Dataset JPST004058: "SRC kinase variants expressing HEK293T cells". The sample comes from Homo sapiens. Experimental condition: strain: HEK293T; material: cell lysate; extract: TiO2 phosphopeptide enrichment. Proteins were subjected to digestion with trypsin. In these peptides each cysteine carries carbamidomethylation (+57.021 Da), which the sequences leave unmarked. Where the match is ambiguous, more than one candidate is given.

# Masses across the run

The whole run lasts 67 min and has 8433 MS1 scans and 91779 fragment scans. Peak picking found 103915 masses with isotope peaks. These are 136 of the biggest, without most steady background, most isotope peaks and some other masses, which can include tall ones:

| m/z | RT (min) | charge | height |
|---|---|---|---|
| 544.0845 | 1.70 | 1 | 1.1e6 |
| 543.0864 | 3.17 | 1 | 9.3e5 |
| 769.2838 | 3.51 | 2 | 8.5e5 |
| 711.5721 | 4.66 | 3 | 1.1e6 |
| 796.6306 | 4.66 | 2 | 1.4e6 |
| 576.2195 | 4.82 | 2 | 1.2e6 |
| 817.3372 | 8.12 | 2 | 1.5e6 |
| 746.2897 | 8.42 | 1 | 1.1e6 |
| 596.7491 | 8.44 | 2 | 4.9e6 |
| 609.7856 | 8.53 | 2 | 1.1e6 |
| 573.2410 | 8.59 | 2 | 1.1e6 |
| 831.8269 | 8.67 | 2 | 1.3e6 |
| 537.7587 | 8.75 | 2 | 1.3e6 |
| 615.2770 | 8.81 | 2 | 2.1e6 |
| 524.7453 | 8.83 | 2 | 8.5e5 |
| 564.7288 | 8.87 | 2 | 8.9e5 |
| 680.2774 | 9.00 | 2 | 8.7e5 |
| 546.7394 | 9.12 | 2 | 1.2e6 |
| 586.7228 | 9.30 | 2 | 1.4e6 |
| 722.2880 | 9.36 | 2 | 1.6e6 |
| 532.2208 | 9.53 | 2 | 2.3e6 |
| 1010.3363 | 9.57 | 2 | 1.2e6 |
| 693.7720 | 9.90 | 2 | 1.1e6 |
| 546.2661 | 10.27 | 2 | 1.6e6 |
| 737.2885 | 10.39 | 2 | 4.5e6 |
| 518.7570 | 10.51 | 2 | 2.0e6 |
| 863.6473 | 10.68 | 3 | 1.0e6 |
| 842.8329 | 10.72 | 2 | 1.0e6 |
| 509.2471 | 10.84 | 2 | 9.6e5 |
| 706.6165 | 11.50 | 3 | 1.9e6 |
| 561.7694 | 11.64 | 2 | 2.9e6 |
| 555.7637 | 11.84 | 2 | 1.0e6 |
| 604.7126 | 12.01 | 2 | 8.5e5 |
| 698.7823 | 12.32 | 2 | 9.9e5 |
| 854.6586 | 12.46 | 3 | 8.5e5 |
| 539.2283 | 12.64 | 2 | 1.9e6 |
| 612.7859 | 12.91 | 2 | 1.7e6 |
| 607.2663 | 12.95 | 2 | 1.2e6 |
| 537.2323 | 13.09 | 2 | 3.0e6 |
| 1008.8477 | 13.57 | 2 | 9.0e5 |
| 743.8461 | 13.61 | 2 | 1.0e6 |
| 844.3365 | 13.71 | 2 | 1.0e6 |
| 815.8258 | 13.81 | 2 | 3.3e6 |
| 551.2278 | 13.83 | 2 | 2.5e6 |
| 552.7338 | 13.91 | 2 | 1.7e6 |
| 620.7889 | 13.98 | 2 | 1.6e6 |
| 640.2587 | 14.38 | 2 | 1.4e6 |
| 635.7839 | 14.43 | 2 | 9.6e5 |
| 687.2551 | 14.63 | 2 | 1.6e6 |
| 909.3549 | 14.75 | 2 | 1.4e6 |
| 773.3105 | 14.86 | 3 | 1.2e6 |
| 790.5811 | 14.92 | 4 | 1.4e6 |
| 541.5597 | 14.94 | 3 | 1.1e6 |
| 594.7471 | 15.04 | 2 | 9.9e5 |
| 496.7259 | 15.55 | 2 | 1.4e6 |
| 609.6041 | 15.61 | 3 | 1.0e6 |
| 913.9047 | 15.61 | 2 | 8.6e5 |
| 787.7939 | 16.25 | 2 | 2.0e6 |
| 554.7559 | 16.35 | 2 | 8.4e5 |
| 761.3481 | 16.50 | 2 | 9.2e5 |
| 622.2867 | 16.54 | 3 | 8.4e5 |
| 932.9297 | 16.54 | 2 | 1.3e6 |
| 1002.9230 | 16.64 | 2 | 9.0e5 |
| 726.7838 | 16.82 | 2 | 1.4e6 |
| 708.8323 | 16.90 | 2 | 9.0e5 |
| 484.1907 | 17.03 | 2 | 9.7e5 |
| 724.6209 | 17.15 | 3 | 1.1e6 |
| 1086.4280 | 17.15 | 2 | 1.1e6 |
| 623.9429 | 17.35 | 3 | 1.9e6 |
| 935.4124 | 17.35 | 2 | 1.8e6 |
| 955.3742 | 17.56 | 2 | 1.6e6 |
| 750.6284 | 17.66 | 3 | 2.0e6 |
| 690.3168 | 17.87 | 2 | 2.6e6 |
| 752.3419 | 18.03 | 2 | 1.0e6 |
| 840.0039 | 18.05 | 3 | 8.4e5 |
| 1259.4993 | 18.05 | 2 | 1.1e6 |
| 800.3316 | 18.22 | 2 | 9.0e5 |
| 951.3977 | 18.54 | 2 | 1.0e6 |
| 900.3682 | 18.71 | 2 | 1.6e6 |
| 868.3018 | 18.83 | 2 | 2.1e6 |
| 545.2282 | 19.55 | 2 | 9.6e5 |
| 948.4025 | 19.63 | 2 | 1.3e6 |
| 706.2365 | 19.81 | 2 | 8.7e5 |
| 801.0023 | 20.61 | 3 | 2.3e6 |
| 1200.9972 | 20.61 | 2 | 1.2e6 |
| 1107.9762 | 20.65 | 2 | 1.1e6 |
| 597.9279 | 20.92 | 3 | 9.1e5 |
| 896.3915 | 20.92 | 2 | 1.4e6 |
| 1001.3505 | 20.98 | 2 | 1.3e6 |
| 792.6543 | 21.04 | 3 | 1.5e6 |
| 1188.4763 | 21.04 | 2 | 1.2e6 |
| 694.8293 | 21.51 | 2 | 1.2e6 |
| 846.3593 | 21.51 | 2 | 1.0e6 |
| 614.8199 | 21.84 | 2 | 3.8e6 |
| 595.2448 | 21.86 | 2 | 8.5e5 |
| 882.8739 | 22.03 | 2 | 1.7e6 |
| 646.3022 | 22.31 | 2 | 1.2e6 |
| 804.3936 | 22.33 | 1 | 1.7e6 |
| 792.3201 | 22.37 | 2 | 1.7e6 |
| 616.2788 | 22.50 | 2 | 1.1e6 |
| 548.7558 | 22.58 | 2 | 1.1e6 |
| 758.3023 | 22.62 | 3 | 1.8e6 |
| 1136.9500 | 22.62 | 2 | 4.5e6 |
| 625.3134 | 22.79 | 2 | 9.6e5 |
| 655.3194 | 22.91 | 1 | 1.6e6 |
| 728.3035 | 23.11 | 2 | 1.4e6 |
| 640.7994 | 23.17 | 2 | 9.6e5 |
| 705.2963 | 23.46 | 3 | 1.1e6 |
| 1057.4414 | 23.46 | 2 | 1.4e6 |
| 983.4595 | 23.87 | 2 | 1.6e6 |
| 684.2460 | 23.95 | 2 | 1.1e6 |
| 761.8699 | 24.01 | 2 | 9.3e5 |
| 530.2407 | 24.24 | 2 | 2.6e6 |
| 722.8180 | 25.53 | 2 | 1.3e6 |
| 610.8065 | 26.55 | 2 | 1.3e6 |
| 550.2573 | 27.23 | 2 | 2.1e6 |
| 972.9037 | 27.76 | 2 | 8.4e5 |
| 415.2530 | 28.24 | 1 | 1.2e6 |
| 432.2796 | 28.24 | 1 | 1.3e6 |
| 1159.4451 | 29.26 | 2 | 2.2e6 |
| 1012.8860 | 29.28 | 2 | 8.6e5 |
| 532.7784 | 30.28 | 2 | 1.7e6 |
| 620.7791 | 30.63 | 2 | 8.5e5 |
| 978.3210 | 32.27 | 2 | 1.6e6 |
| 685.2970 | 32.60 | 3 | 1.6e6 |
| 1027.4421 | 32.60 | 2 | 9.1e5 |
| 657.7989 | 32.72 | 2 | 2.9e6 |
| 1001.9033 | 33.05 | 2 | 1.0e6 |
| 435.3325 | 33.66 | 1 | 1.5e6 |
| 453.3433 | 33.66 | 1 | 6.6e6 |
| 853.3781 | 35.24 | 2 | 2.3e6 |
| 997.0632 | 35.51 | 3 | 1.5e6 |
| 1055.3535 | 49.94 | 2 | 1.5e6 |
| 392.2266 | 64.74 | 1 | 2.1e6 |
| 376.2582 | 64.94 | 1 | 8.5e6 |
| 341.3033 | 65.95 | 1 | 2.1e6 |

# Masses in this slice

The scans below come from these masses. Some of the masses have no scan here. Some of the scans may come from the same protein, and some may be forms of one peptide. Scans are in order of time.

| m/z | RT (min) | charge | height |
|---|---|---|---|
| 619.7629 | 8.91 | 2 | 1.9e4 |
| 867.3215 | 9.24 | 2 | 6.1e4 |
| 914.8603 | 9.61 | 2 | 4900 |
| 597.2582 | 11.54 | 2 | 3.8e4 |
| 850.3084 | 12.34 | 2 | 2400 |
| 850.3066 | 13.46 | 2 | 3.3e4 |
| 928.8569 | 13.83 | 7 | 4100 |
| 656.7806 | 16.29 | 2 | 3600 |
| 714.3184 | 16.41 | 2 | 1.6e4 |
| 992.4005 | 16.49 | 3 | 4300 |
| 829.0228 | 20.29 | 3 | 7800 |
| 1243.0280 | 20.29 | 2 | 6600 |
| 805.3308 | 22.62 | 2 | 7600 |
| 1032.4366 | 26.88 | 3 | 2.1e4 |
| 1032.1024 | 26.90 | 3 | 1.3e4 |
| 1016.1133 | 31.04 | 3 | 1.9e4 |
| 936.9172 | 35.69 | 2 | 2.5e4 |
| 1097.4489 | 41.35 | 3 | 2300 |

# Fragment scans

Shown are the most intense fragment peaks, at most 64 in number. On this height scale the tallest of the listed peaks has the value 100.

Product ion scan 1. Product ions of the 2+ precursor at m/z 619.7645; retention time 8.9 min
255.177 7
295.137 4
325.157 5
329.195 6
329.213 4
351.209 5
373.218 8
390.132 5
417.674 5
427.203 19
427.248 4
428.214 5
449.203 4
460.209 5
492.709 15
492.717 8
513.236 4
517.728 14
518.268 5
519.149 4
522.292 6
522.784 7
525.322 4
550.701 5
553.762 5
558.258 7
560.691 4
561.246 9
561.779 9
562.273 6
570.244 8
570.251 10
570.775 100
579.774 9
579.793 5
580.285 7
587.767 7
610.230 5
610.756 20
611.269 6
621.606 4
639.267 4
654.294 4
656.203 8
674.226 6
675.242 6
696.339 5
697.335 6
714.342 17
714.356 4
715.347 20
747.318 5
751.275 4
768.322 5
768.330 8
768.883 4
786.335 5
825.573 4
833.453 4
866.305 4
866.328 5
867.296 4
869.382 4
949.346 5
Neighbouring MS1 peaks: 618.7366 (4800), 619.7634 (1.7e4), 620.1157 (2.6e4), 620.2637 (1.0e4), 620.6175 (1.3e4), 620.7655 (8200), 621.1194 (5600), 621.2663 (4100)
Candidates, best first:
1) RGSGS(ph)PEDTPR - 0.95
2) RGS(ph)GSPEDTPR - 0.05
Too few site-determining ions to place the modification firmly.
Source protein: Dedicator of cytokinesis protein 6 (DOCK6, Q96HP0)
Explained peaks (first sequence):
y3	373.22
b5-H3PO4	427.20
y10-H3PO4++	492.72
precursor-H3PO4++	570.78
precursor-H2O++	610.76
y6-H2O	696.34
y6	714.34
b7	751.28
b8-H3PO4	768.33
b8	866.31
b9-H3PO4	869.38
b9-H2O	949.35

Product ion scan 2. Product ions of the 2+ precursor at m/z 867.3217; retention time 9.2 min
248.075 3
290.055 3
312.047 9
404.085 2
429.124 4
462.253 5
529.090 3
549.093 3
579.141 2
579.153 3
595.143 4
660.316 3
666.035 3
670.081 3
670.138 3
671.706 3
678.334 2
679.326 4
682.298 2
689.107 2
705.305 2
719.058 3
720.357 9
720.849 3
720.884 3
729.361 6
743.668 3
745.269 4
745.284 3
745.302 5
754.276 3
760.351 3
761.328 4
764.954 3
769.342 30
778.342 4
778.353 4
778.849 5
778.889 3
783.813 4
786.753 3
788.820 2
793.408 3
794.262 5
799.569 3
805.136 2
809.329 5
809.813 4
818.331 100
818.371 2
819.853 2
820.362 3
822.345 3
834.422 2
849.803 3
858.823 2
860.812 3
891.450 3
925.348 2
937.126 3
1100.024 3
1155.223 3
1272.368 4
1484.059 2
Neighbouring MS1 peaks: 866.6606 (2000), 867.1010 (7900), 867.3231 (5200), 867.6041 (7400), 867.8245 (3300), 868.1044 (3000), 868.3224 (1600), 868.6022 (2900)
Candidates, best first:
1) S(ph)RS(ph)GS(ph)QGRTDSVEK - 0.70
Source protein: Pre-mRNA-splicing factor 38B (PRPF38B, Q5VTL8), if the peptide is right
Explained peaks:
y4	462.25
y6-H2O	660.32
y6	678.33
b13-H3PO4++	745.27
y13++	783.81
b13++	794.26
precursor-H3PO4++	818.33
y7	834.42
y8	891.45
b10	1272.37

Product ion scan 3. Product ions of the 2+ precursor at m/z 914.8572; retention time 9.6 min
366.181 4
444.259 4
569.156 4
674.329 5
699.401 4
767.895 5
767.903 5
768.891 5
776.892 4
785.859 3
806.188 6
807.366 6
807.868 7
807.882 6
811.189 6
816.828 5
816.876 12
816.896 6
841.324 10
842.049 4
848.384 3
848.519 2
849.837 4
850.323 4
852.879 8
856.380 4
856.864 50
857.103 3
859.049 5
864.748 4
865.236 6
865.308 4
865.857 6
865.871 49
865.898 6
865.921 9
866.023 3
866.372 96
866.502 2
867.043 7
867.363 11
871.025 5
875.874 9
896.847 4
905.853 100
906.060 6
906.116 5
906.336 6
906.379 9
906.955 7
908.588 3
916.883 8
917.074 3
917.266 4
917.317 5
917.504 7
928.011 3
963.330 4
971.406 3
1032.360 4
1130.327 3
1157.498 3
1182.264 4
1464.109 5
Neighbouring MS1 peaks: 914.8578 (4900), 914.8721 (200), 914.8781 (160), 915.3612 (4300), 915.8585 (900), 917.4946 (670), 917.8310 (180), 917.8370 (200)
Candidates, best first: no confident match

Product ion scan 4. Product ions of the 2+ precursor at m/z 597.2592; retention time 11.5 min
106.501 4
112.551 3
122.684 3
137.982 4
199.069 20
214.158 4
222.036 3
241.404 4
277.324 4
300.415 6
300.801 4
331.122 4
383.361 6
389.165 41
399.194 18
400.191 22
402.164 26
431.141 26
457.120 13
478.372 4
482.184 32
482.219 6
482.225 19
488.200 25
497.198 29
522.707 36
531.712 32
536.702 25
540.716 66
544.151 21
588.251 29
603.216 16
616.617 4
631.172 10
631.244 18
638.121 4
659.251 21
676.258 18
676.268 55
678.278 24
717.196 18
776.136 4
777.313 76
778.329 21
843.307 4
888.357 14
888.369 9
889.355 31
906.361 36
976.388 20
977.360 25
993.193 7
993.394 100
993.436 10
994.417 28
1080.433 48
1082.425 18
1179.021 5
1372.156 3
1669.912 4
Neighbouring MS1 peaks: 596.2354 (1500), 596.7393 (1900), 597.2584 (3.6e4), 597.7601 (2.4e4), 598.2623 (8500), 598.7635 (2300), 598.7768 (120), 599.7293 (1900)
Candidates, best first:
1) LSSETY(ph)SQAK - 0.99
Source protein: RNA cytosine C(5)-methyltransferase NSUN2 (NSUN2, Q08J23)
Explained peaks:
y6++	389.17
b4-H2O	399.19
y8-H2O++	488.20
y8++	497.20
y9-H2O++	531.71
y9++	540.72
precursor-H2O++	588.25
y5-NH3	659.25
y5	676.27
y6	777.31
y7-H2O	888.36
y7	906.36
y8	993.39
y9	1080.43

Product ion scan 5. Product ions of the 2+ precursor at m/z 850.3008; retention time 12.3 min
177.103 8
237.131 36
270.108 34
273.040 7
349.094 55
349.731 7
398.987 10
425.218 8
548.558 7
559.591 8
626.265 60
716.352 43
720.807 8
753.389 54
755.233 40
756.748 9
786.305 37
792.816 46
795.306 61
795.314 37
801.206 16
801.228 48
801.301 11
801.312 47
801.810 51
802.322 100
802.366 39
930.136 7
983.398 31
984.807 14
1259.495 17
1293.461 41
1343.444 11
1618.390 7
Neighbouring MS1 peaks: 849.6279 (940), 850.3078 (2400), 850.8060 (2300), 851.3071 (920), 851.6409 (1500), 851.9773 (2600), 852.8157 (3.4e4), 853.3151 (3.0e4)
Candidates, best first:
1) HVTS(ph)NAS(ph)DSESSYR - 0.15
2) HVTS(ph)NASDS(ph)ESSYR - 0.10
3) HVTS(ph)NASDSES(ph)SYR - 0.05
Too few site-determining ions to place the modification firmly.
Source protein: Isoform 2 of Disks large homolog 1 (DLG1, Q12959-2) (or a close relative), if the peptide is right
Explained peaks (first sequence):
b2	237.13
y3	425.22
precursor-H3PO4++	801.31
precursor-H3PO4++ M+1	801.81
y9-H3PO4	983.40

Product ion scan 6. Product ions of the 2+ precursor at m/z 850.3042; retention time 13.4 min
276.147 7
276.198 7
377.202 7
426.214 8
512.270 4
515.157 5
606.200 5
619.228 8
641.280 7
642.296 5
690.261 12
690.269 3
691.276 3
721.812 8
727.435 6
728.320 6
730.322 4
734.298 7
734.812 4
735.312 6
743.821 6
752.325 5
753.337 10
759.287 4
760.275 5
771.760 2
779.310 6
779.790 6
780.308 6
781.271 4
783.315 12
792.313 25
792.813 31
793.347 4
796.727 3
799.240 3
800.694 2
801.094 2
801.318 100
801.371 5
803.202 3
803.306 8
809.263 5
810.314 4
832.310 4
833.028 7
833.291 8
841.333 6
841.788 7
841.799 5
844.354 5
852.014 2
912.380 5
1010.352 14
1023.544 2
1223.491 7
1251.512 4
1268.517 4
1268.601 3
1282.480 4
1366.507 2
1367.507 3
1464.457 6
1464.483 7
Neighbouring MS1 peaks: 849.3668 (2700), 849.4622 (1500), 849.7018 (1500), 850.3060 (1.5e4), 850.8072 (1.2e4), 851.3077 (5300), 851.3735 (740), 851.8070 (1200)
Candidates, best first:
1) HVT(ph)SNAS(ph)DSESSYR - 0.45
2) HVTS(ph)NAS(ph)DSESSYR - 0.40
Too few site-determining ions to place the modification firmly.
Source protein: Isoform 2 of Disks large homolog 1 (DLG1, Q12959-2) (or a close relative)
Explained peaks (first sequence):
b5	619.23
y5	641.28
b6	690.26
y6	728.32
b7-H3PO4	759.29
precursor-H3PO4++	801.32
precursor-NH3++	841.79
y8-H3PO4	912.38
y8	1010.35
y11	1282.48

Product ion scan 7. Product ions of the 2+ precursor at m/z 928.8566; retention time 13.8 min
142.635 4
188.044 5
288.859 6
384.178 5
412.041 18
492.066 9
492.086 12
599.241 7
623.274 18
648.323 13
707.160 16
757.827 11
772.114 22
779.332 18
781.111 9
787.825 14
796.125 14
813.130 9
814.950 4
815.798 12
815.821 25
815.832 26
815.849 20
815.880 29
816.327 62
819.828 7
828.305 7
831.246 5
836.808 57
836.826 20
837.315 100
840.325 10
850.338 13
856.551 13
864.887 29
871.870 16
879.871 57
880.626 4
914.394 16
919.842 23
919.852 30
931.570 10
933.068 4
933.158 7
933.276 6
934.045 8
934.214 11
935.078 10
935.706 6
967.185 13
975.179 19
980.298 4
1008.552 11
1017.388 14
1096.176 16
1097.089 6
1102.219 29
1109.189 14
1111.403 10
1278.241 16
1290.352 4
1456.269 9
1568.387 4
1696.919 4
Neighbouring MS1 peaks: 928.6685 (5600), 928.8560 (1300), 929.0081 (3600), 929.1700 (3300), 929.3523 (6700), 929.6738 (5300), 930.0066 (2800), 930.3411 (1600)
Candidates, best first:
1) SPHSDVGCS(ph)SDEDGTVK - 0.45
2) SPHSDVGCSS(ph)DEDGTVK - 0.35
3) SPHSDVGCSSDEDGT(ph)VK - 0.10
Too few site-determining ions to place the modification firmly.
Source protein: Inactive tyrosine-protein kinase transmembrane receptor ROR1 (ROR1, Q01973)
Explained peaks (first sequence):
b6	623.27
y6	648.32
y15-H3PO4++	787.83
y15-NH3++	828.31
y15++	836.81
y15++ M+1	837.32
b8	840.33
precursor-H3PO4++	879.87
precursor-H2O++	919.85
y9	1017.39
b11-H3PO4	1111.40

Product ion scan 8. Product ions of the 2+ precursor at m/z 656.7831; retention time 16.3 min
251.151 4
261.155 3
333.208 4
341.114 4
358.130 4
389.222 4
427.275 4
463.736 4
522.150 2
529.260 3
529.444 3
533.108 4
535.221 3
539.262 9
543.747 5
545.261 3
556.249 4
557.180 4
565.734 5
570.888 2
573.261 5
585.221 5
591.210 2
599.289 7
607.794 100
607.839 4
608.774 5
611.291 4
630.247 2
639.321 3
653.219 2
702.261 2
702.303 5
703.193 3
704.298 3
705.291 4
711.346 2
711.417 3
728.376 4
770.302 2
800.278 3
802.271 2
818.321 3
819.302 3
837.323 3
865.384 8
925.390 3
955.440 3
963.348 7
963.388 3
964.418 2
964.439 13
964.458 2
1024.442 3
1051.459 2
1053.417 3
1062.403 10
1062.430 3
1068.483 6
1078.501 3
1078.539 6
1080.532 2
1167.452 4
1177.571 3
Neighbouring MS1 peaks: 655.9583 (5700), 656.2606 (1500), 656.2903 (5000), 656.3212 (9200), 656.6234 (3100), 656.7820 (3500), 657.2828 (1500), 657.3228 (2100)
Candidates, best first:
1) HLVYES(ph)DQNK - 0.99
Source protein: Calumenin (CALU, O43852)
Explained peaks:
b2	251.15
y2	261.16
y3	389.22
y9-H3PO4++	539.26
y5-H3PO4	573.26
precursor-H3PO4++	607.79
y5-H2O	653.22
y6-H3PO4	702.30
b6-H3PO4	711.35
y6	800.28
y7-H3PO4	865.38
y7	963.35
y8-H3PO4	964.44
y8	1062.40
b9-H3PO4	1068.48

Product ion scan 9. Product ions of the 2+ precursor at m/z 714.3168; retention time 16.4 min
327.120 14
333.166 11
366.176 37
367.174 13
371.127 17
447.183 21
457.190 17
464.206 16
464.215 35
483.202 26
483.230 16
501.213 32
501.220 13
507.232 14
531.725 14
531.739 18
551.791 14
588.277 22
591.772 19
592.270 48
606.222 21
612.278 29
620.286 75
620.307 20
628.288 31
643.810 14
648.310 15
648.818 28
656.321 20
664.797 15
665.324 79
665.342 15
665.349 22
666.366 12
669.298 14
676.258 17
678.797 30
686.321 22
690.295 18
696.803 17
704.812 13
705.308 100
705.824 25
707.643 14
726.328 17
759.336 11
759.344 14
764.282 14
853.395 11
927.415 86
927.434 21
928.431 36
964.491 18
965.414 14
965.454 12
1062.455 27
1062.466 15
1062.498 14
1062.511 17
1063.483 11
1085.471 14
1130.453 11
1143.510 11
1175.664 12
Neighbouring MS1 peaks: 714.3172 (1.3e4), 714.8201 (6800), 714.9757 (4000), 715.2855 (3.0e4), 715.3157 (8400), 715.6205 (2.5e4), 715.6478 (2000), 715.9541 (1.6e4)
Candidates, best first:
1) FFAPECGRCQR - 0.90
Source protein: PDZ and LIM domain protein 5 (PDLIM5, Q96HC4)
Explained peaks:
b3	366.18
y7++	483.20
y8++	531.73
b5	592.27
precursor-H2O++	705.31
b8	965.41
y8	1062.46

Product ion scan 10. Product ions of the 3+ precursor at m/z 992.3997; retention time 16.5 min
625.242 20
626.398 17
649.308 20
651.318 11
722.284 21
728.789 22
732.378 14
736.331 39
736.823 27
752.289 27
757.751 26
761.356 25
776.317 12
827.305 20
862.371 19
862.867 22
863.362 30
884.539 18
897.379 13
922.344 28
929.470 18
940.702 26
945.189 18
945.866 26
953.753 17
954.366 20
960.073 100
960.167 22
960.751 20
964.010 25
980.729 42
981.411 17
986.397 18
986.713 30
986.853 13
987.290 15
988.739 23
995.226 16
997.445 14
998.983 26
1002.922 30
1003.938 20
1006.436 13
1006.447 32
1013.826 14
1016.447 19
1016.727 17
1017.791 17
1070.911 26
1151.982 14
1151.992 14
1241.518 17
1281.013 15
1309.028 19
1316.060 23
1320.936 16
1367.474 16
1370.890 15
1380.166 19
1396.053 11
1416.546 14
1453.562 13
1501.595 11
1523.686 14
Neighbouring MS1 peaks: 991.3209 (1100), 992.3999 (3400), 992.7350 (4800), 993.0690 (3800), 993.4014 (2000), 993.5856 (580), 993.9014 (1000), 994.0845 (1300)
Candidates, best first:
1) SPCAGSTSLSHS(ph)PGCSSTQGNGENSTEAK - 0.25
2) SPCAGSTSLSHSPGCSS(ph)TQGNGENSTEAK - 0.15
3) SPCAGSTSLSHSPGCS(ph)STQGNGENSTEAK - 0.10
4) SPCAGS(ph)TSLSHSPGCSSTQGNGENSTEAK - 0.10
Too few site-determining ions to place the modification firmly.
Source protein: Isoform 3 of Ligand-dependent corepressor (LCOR, Q96JN0-3), if the peptide is right
Explained peaks (first sequence):
y6	649.31
y15-H2O++	776.32
b16++	827.31
y17++	862.37
y17++ M+1	862.87
y17++ M+2	863.36
y18++	945.87
precursor-H2O+++	986.40
precursor-NH3+++	986.71
y10	1006.45
b21++	1070.91
y26++	1316.06
y27++	1396.05

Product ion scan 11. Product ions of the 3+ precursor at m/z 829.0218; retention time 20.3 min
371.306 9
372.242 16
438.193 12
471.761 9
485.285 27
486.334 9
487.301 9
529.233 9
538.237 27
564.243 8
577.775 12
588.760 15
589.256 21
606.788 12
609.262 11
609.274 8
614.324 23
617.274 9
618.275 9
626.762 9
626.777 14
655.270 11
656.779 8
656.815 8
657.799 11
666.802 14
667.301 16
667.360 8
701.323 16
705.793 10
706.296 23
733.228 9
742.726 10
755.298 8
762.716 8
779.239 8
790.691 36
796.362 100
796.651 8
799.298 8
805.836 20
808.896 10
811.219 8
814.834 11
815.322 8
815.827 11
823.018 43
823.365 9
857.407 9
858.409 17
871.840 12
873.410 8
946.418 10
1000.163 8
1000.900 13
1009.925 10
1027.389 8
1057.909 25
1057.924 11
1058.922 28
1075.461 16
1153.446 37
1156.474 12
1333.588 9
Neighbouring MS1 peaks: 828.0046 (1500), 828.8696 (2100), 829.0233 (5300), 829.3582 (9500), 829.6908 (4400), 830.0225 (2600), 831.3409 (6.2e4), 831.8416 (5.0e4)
Candidates, best first:
1) SREQSSEAAETGVS(ph)ENEENPVR - 0.99
Source protein: Sister chromatid cohesion protein PDS5 homolog A (PDS5A, Q29RF7)
Explained peaks:
b8++	438.19
y4	485.29
b10-H2O++	529.23
b10++	538.24
y10-H3PO4++	577.78
b11++	588.76
y5	614.32
b12++	617.27
y10++	626.76
y11++	655.27
y12-H3PO4++	656.82
b13-H2O++	657.80
b13++	666.80
b13++ M+1	667.30
b14-H3PO4++	701.32
y12++	705.79
precursor-H3PO4+++	796.36
y14++	805.84
b15++	814.83
precursor-H2O+++	823.02
y7	857.41
b16++	871.84
b9	946.42
b18++	1000.90
b19++	1057.91
b10	1075.46
y9	1153.45

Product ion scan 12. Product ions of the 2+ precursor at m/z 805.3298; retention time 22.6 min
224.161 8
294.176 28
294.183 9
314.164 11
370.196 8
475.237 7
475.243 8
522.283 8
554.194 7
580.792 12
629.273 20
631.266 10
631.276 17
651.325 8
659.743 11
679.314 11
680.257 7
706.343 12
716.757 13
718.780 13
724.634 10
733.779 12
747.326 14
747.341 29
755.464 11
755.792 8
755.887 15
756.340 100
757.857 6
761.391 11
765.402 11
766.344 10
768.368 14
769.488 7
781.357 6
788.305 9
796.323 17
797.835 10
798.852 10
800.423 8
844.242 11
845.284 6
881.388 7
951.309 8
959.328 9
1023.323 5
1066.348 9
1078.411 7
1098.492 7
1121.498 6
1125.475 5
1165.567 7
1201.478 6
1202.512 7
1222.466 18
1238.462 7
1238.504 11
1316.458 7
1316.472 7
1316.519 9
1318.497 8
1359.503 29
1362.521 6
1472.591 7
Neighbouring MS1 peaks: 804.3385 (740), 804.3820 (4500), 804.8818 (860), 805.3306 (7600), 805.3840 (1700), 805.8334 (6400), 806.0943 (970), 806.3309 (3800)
Candidates, best first:
1) HIHSSS(ph)DDEIDFK - 0.55
2) HIHSS(ph)SDDEIDFK - 0.35
3) HIHS(ph)SSDDEIDFK - 0.05
Too few site-determining ions to place the modification firmly.
Source protein: Serine/threonine-protein phosphatase 6 regulatory subunit 3 (PPP6R3, Q5H9R7)
Explained peaks (first sequence):
y2	294.18
b3-H2O	370.20
b4	475.24
y4	522.28
y11-H3PO4++	631.27
y5	651.33
y11++	680.26
precursor-H3PO4++	756.34
precursor-H2O++	796.32
y7	881.39
b8	959.33
y10	1222.47
b11	1316.47
y11	1359.50
y12	1472.59

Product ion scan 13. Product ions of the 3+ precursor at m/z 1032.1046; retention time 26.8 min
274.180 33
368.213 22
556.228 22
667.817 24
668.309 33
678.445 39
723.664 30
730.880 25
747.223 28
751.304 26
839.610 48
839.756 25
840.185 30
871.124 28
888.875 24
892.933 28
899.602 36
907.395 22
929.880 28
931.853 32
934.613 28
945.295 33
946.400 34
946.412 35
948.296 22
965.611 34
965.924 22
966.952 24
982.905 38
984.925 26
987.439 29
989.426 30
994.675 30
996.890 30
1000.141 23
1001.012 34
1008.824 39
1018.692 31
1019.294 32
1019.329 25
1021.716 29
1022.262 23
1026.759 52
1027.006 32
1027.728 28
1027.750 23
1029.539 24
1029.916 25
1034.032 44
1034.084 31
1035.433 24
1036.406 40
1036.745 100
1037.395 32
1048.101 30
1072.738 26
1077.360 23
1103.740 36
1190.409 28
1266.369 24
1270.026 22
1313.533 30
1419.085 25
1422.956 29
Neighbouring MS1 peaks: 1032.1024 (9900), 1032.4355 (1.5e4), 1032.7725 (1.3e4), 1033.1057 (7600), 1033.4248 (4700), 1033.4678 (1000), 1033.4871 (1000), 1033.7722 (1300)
Candidates, best first:
1) AGEPNSPDAEEANS(ph)PDVTAGCDPAGVHPPR - 0.45
2) AGEPNSPDAEEANSPDVT(ph)AGCDPAGVHPPR - 0.10
Too few site-determining ions to place the modification firmly.
Source protein: RNA cytosine C(5)-methyltransferase NSUN2 (NSUN2, Q08J23), if the peptide is right
Explained peaks (first sequence):
b6	556.23
y13++	667.82
y24++	1270.03
y25++	1313.53
y27++	1419.09

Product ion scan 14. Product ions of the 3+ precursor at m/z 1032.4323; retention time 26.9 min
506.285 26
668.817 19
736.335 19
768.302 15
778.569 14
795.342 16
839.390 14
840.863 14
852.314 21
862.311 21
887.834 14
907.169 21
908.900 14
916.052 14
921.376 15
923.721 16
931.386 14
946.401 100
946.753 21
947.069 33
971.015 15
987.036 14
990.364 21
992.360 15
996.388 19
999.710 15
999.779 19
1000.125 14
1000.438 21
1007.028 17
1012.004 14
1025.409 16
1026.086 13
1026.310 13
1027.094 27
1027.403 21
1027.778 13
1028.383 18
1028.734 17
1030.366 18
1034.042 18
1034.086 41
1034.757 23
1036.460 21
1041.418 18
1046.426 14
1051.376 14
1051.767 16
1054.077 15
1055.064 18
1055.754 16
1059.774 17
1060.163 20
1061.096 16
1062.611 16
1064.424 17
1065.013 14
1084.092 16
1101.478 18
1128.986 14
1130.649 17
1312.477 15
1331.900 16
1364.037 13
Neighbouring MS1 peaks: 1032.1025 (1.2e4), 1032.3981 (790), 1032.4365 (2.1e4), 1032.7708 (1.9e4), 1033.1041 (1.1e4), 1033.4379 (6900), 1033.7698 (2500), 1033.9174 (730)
Candidates, best first:
1) AGEPNSPDAEEANS(ph)PDVTAGCDPAGVHPPR selected as M+1 - 0.25
2) AGEPNS(ph)PDAEEANSPDVTAGCDPAGVHPPR selected as M+1 - 0.15
3) AGEPNSPDAEEANSPDVT(ph)AGCDPAGVHPPR selected as M+1 - 0.10
Too few site-determining ions to place the modification firmly.
Source protein: RNA cytosine C(5)-methyltransferase NSUN2 (NSUN2, Q08J23), if the peptide is right
Explained peaks (first sequence):
y4	506.29
b8	768.30
y27+++	946.40
precursor-H2O+++	1026.09

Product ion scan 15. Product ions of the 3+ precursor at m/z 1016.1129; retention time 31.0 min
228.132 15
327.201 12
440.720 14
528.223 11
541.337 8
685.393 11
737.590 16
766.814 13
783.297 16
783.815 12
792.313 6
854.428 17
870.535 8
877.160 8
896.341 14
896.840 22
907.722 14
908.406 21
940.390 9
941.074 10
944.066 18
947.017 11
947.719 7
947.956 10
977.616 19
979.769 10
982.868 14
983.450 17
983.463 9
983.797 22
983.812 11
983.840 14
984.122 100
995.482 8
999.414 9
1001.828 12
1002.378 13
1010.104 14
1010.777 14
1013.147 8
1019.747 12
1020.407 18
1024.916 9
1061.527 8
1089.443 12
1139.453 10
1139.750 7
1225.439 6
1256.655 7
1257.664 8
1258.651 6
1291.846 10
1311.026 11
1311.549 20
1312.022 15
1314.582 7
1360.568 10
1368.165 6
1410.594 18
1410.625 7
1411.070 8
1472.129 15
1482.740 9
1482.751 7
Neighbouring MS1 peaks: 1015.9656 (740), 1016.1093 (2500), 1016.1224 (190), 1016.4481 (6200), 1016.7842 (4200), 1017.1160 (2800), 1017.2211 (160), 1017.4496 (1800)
Candidates, best first:
1) NIVVDDITEQKPEPQDDGKS(ph)TES(ph)DVK - 0.50
2) NIVVDDITEQKPEPQDDGKST(ph)ES(ph)DVK - 0.25
3) NIVVDDITEQKPEPQDDGKS(ph)T(ph)ESDVK - 0.15
Too few site-determining ions to place the modification firmly.
Source protein: Ribosomal biogenesis protein LAS1L (LAS1L, Q9Y4W2)
Explained peaks (first sequence):
b2	228.13
b3	327.20
y13++	783.30
y15++	896.34
y15++ M+1	896.84
precursor-H3PO4+++	983.45
precursor-H2O+++	1010.10
b19++	1061.53
y19++	1139.45
y10	1225.44
y22++	1311.03
y23++	1360.57

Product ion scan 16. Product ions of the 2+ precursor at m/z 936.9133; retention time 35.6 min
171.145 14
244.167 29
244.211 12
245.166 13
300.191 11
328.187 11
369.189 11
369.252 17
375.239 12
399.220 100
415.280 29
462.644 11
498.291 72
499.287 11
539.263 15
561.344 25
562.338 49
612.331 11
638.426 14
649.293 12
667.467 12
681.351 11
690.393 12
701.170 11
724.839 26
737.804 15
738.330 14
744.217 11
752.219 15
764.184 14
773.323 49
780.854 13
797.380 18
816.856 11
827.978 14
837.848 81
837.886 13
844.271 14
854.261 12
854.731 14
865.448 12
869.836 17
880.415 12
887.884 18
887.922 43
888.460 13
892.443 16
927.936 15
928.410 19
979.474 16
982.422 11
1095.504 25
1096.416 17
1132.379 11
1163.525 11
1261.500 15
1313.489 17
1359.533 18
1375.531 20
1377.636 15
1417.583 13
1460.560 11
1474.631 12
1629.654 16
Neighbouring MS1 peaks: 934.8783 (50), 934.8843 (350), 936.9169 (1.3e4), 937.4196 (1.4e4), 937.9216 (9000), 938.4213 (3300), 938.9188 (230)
Candidates, best first:
1) VVEAVNS(ph)DSDSEFGIPK - 0.95
Source protein: DNA topoisomerase 2-beta (TOP2B, Q02880)
Explained peaks:
y2	244.17
a3	300.19
b3	328.19
b4	399.22
b5	498.29
y5	561.34
b6	612.33
b7-H3PO4	681.35
y6	690.39
y13++	737.80
y14++	773.32
y15++	837.85
precursor-H3PO4++	887.92
y8	892.44
precursor-NH3++	928.41
y9	979.47
b10	1096.42
y11-H3PO4	1163.53
y11	1261.50
y12	1375.53
y13	1474.63
b15	1629.65

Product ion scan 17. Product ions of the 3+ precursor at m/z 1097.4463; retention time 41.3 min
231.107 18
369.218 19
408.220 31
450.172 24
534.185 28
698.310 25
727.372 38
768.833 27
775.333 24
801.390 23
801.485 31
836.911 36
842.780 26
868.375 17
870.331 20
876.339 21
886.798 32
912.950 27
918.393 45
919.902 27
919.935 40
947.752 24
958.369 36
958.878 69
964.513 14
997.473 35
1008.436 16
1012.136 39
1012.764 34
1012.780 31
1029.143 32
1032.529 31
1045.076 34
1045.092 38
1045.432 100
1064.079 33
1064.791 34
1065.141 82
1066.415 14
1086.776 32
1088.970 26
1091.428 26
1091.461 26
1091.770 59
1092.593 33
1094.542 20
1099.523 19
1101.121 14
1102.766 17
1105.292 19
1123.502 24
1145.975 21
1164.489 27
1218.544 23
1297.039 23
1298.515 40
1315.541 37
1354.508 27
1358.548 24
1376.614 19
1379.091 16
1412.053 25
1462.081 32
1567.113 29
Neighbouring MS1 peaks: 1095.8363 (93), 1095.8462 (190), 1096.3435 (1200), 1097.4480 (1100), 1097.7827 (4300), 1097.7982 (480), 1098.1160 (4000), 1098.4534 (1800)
Candidates, best first:
1) ASPITNDGEDEFVPSDGLDKDEY(ph)TFS(ph)PGK - 0.15
2) ASPITNDGEDEFVPS(ph)DGLDKDEYTFS(ph)PGK - 0.15
3) AS(ph)PITNDGEDEFVPSDGLDKDEYTFS(ph)PGK - 0.10
4) ASPITNDGEDEFVPSDGLDKDEYT(ph)FS(ph)PGK - 0.05
Too few site-determining ions to place the modification firmly.
Source protein: DNA topoisomerase 2-beta (TOP2B, Q02880), if the peptide is right
Explained peaks (first sequence):
b4	369.22
y4-H2O	450.17
b9-NH3	868.38
y16++	958.37
y16++ M+1	958.88
precursor-H3PO4+++	1064.79
precursor-H2O+++	1091.46
precursor-NH3+++	1091.77
y19++	1145.98
b13-NH3	1358.55

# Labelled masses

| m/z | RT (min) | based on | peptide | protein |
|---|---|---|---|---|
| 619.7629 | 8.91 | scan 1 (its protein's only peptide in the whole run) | RGSGS(ph)PEDTPR (site uncertain) | DOCK6 (rests on one peptide) |
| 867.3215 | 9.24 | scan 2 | S(ph)RS(ph)GS(ph)QGRTDSVEK (uncertain) | PRPF38B, if the peptide is right |
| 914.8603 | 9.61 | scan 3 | unassigned | - |
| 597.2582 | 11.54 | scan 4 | LSSETY(ph)SQAK | NSUN2 |
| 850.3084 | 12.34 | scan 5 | HVTS(ph)NAS(ph)DSESSYR (only a guess) | DLG1 (or a close relative), if the peptide is right |
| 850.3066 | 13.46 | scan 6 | HVT(ph)SNAS(ph)DSESSYR (site uncertain) | DLG1 (or a close relative) |
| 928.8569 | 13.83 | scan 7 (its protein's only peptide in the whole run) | SPHSDVGCS(ph)SDEDGTVK (site uncertain) | ROR1 (rests on one peptide) |
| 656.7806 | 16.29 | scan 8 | HLVYES(ph)DQNK | CALU |
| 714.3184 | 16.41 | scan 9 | FFAPECGRCQR | PDLIM5 |
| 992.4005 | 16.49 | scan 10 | SPCAGSTSLSHS(ph)PGCSSTQGNGENSTEAK (only a guess) | LCOR, if the peptide is right |
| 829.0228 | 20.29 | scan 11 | SREQSSEAAETGVS(ph)ENEENPVR | PDS5A |
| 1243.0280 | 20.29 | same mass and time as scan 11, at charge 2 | SREQSSEAAETGVS(ph)ENEENPVR | PDS5A |
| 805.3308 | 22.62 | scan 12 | HIHSSS(ph)DDEIDFK (site uncertain) | PPP6R3 |
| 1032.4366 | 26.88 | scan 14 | AGEPNSPDAEEANS(ph)PDVTAGCDPAGVHPPR selected as M+1 (only a guess) | NSUN2, if the peptide is right |
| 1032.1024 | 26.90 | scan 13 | AGEPNSPDAEEANS(ph)PDVTAGCDPAGVHPPR (only a guess) | NSUN2, if the peptide is right |
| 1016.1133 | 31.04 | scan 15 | NIVVDDITEQKPEPQDDGKS(ph)TES(ph)DVK (site uncertain) | LAS1L |
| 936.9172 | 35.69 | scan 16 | VVEAVNS(ph)DSDSEFGIPK | TOP2B |
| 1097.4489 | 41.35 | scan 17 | ASPITNDGEDEFVPSDGLDKDEY(ph)TFS(ph)PGK (only a guess) | TOP2B, if the peptide is right |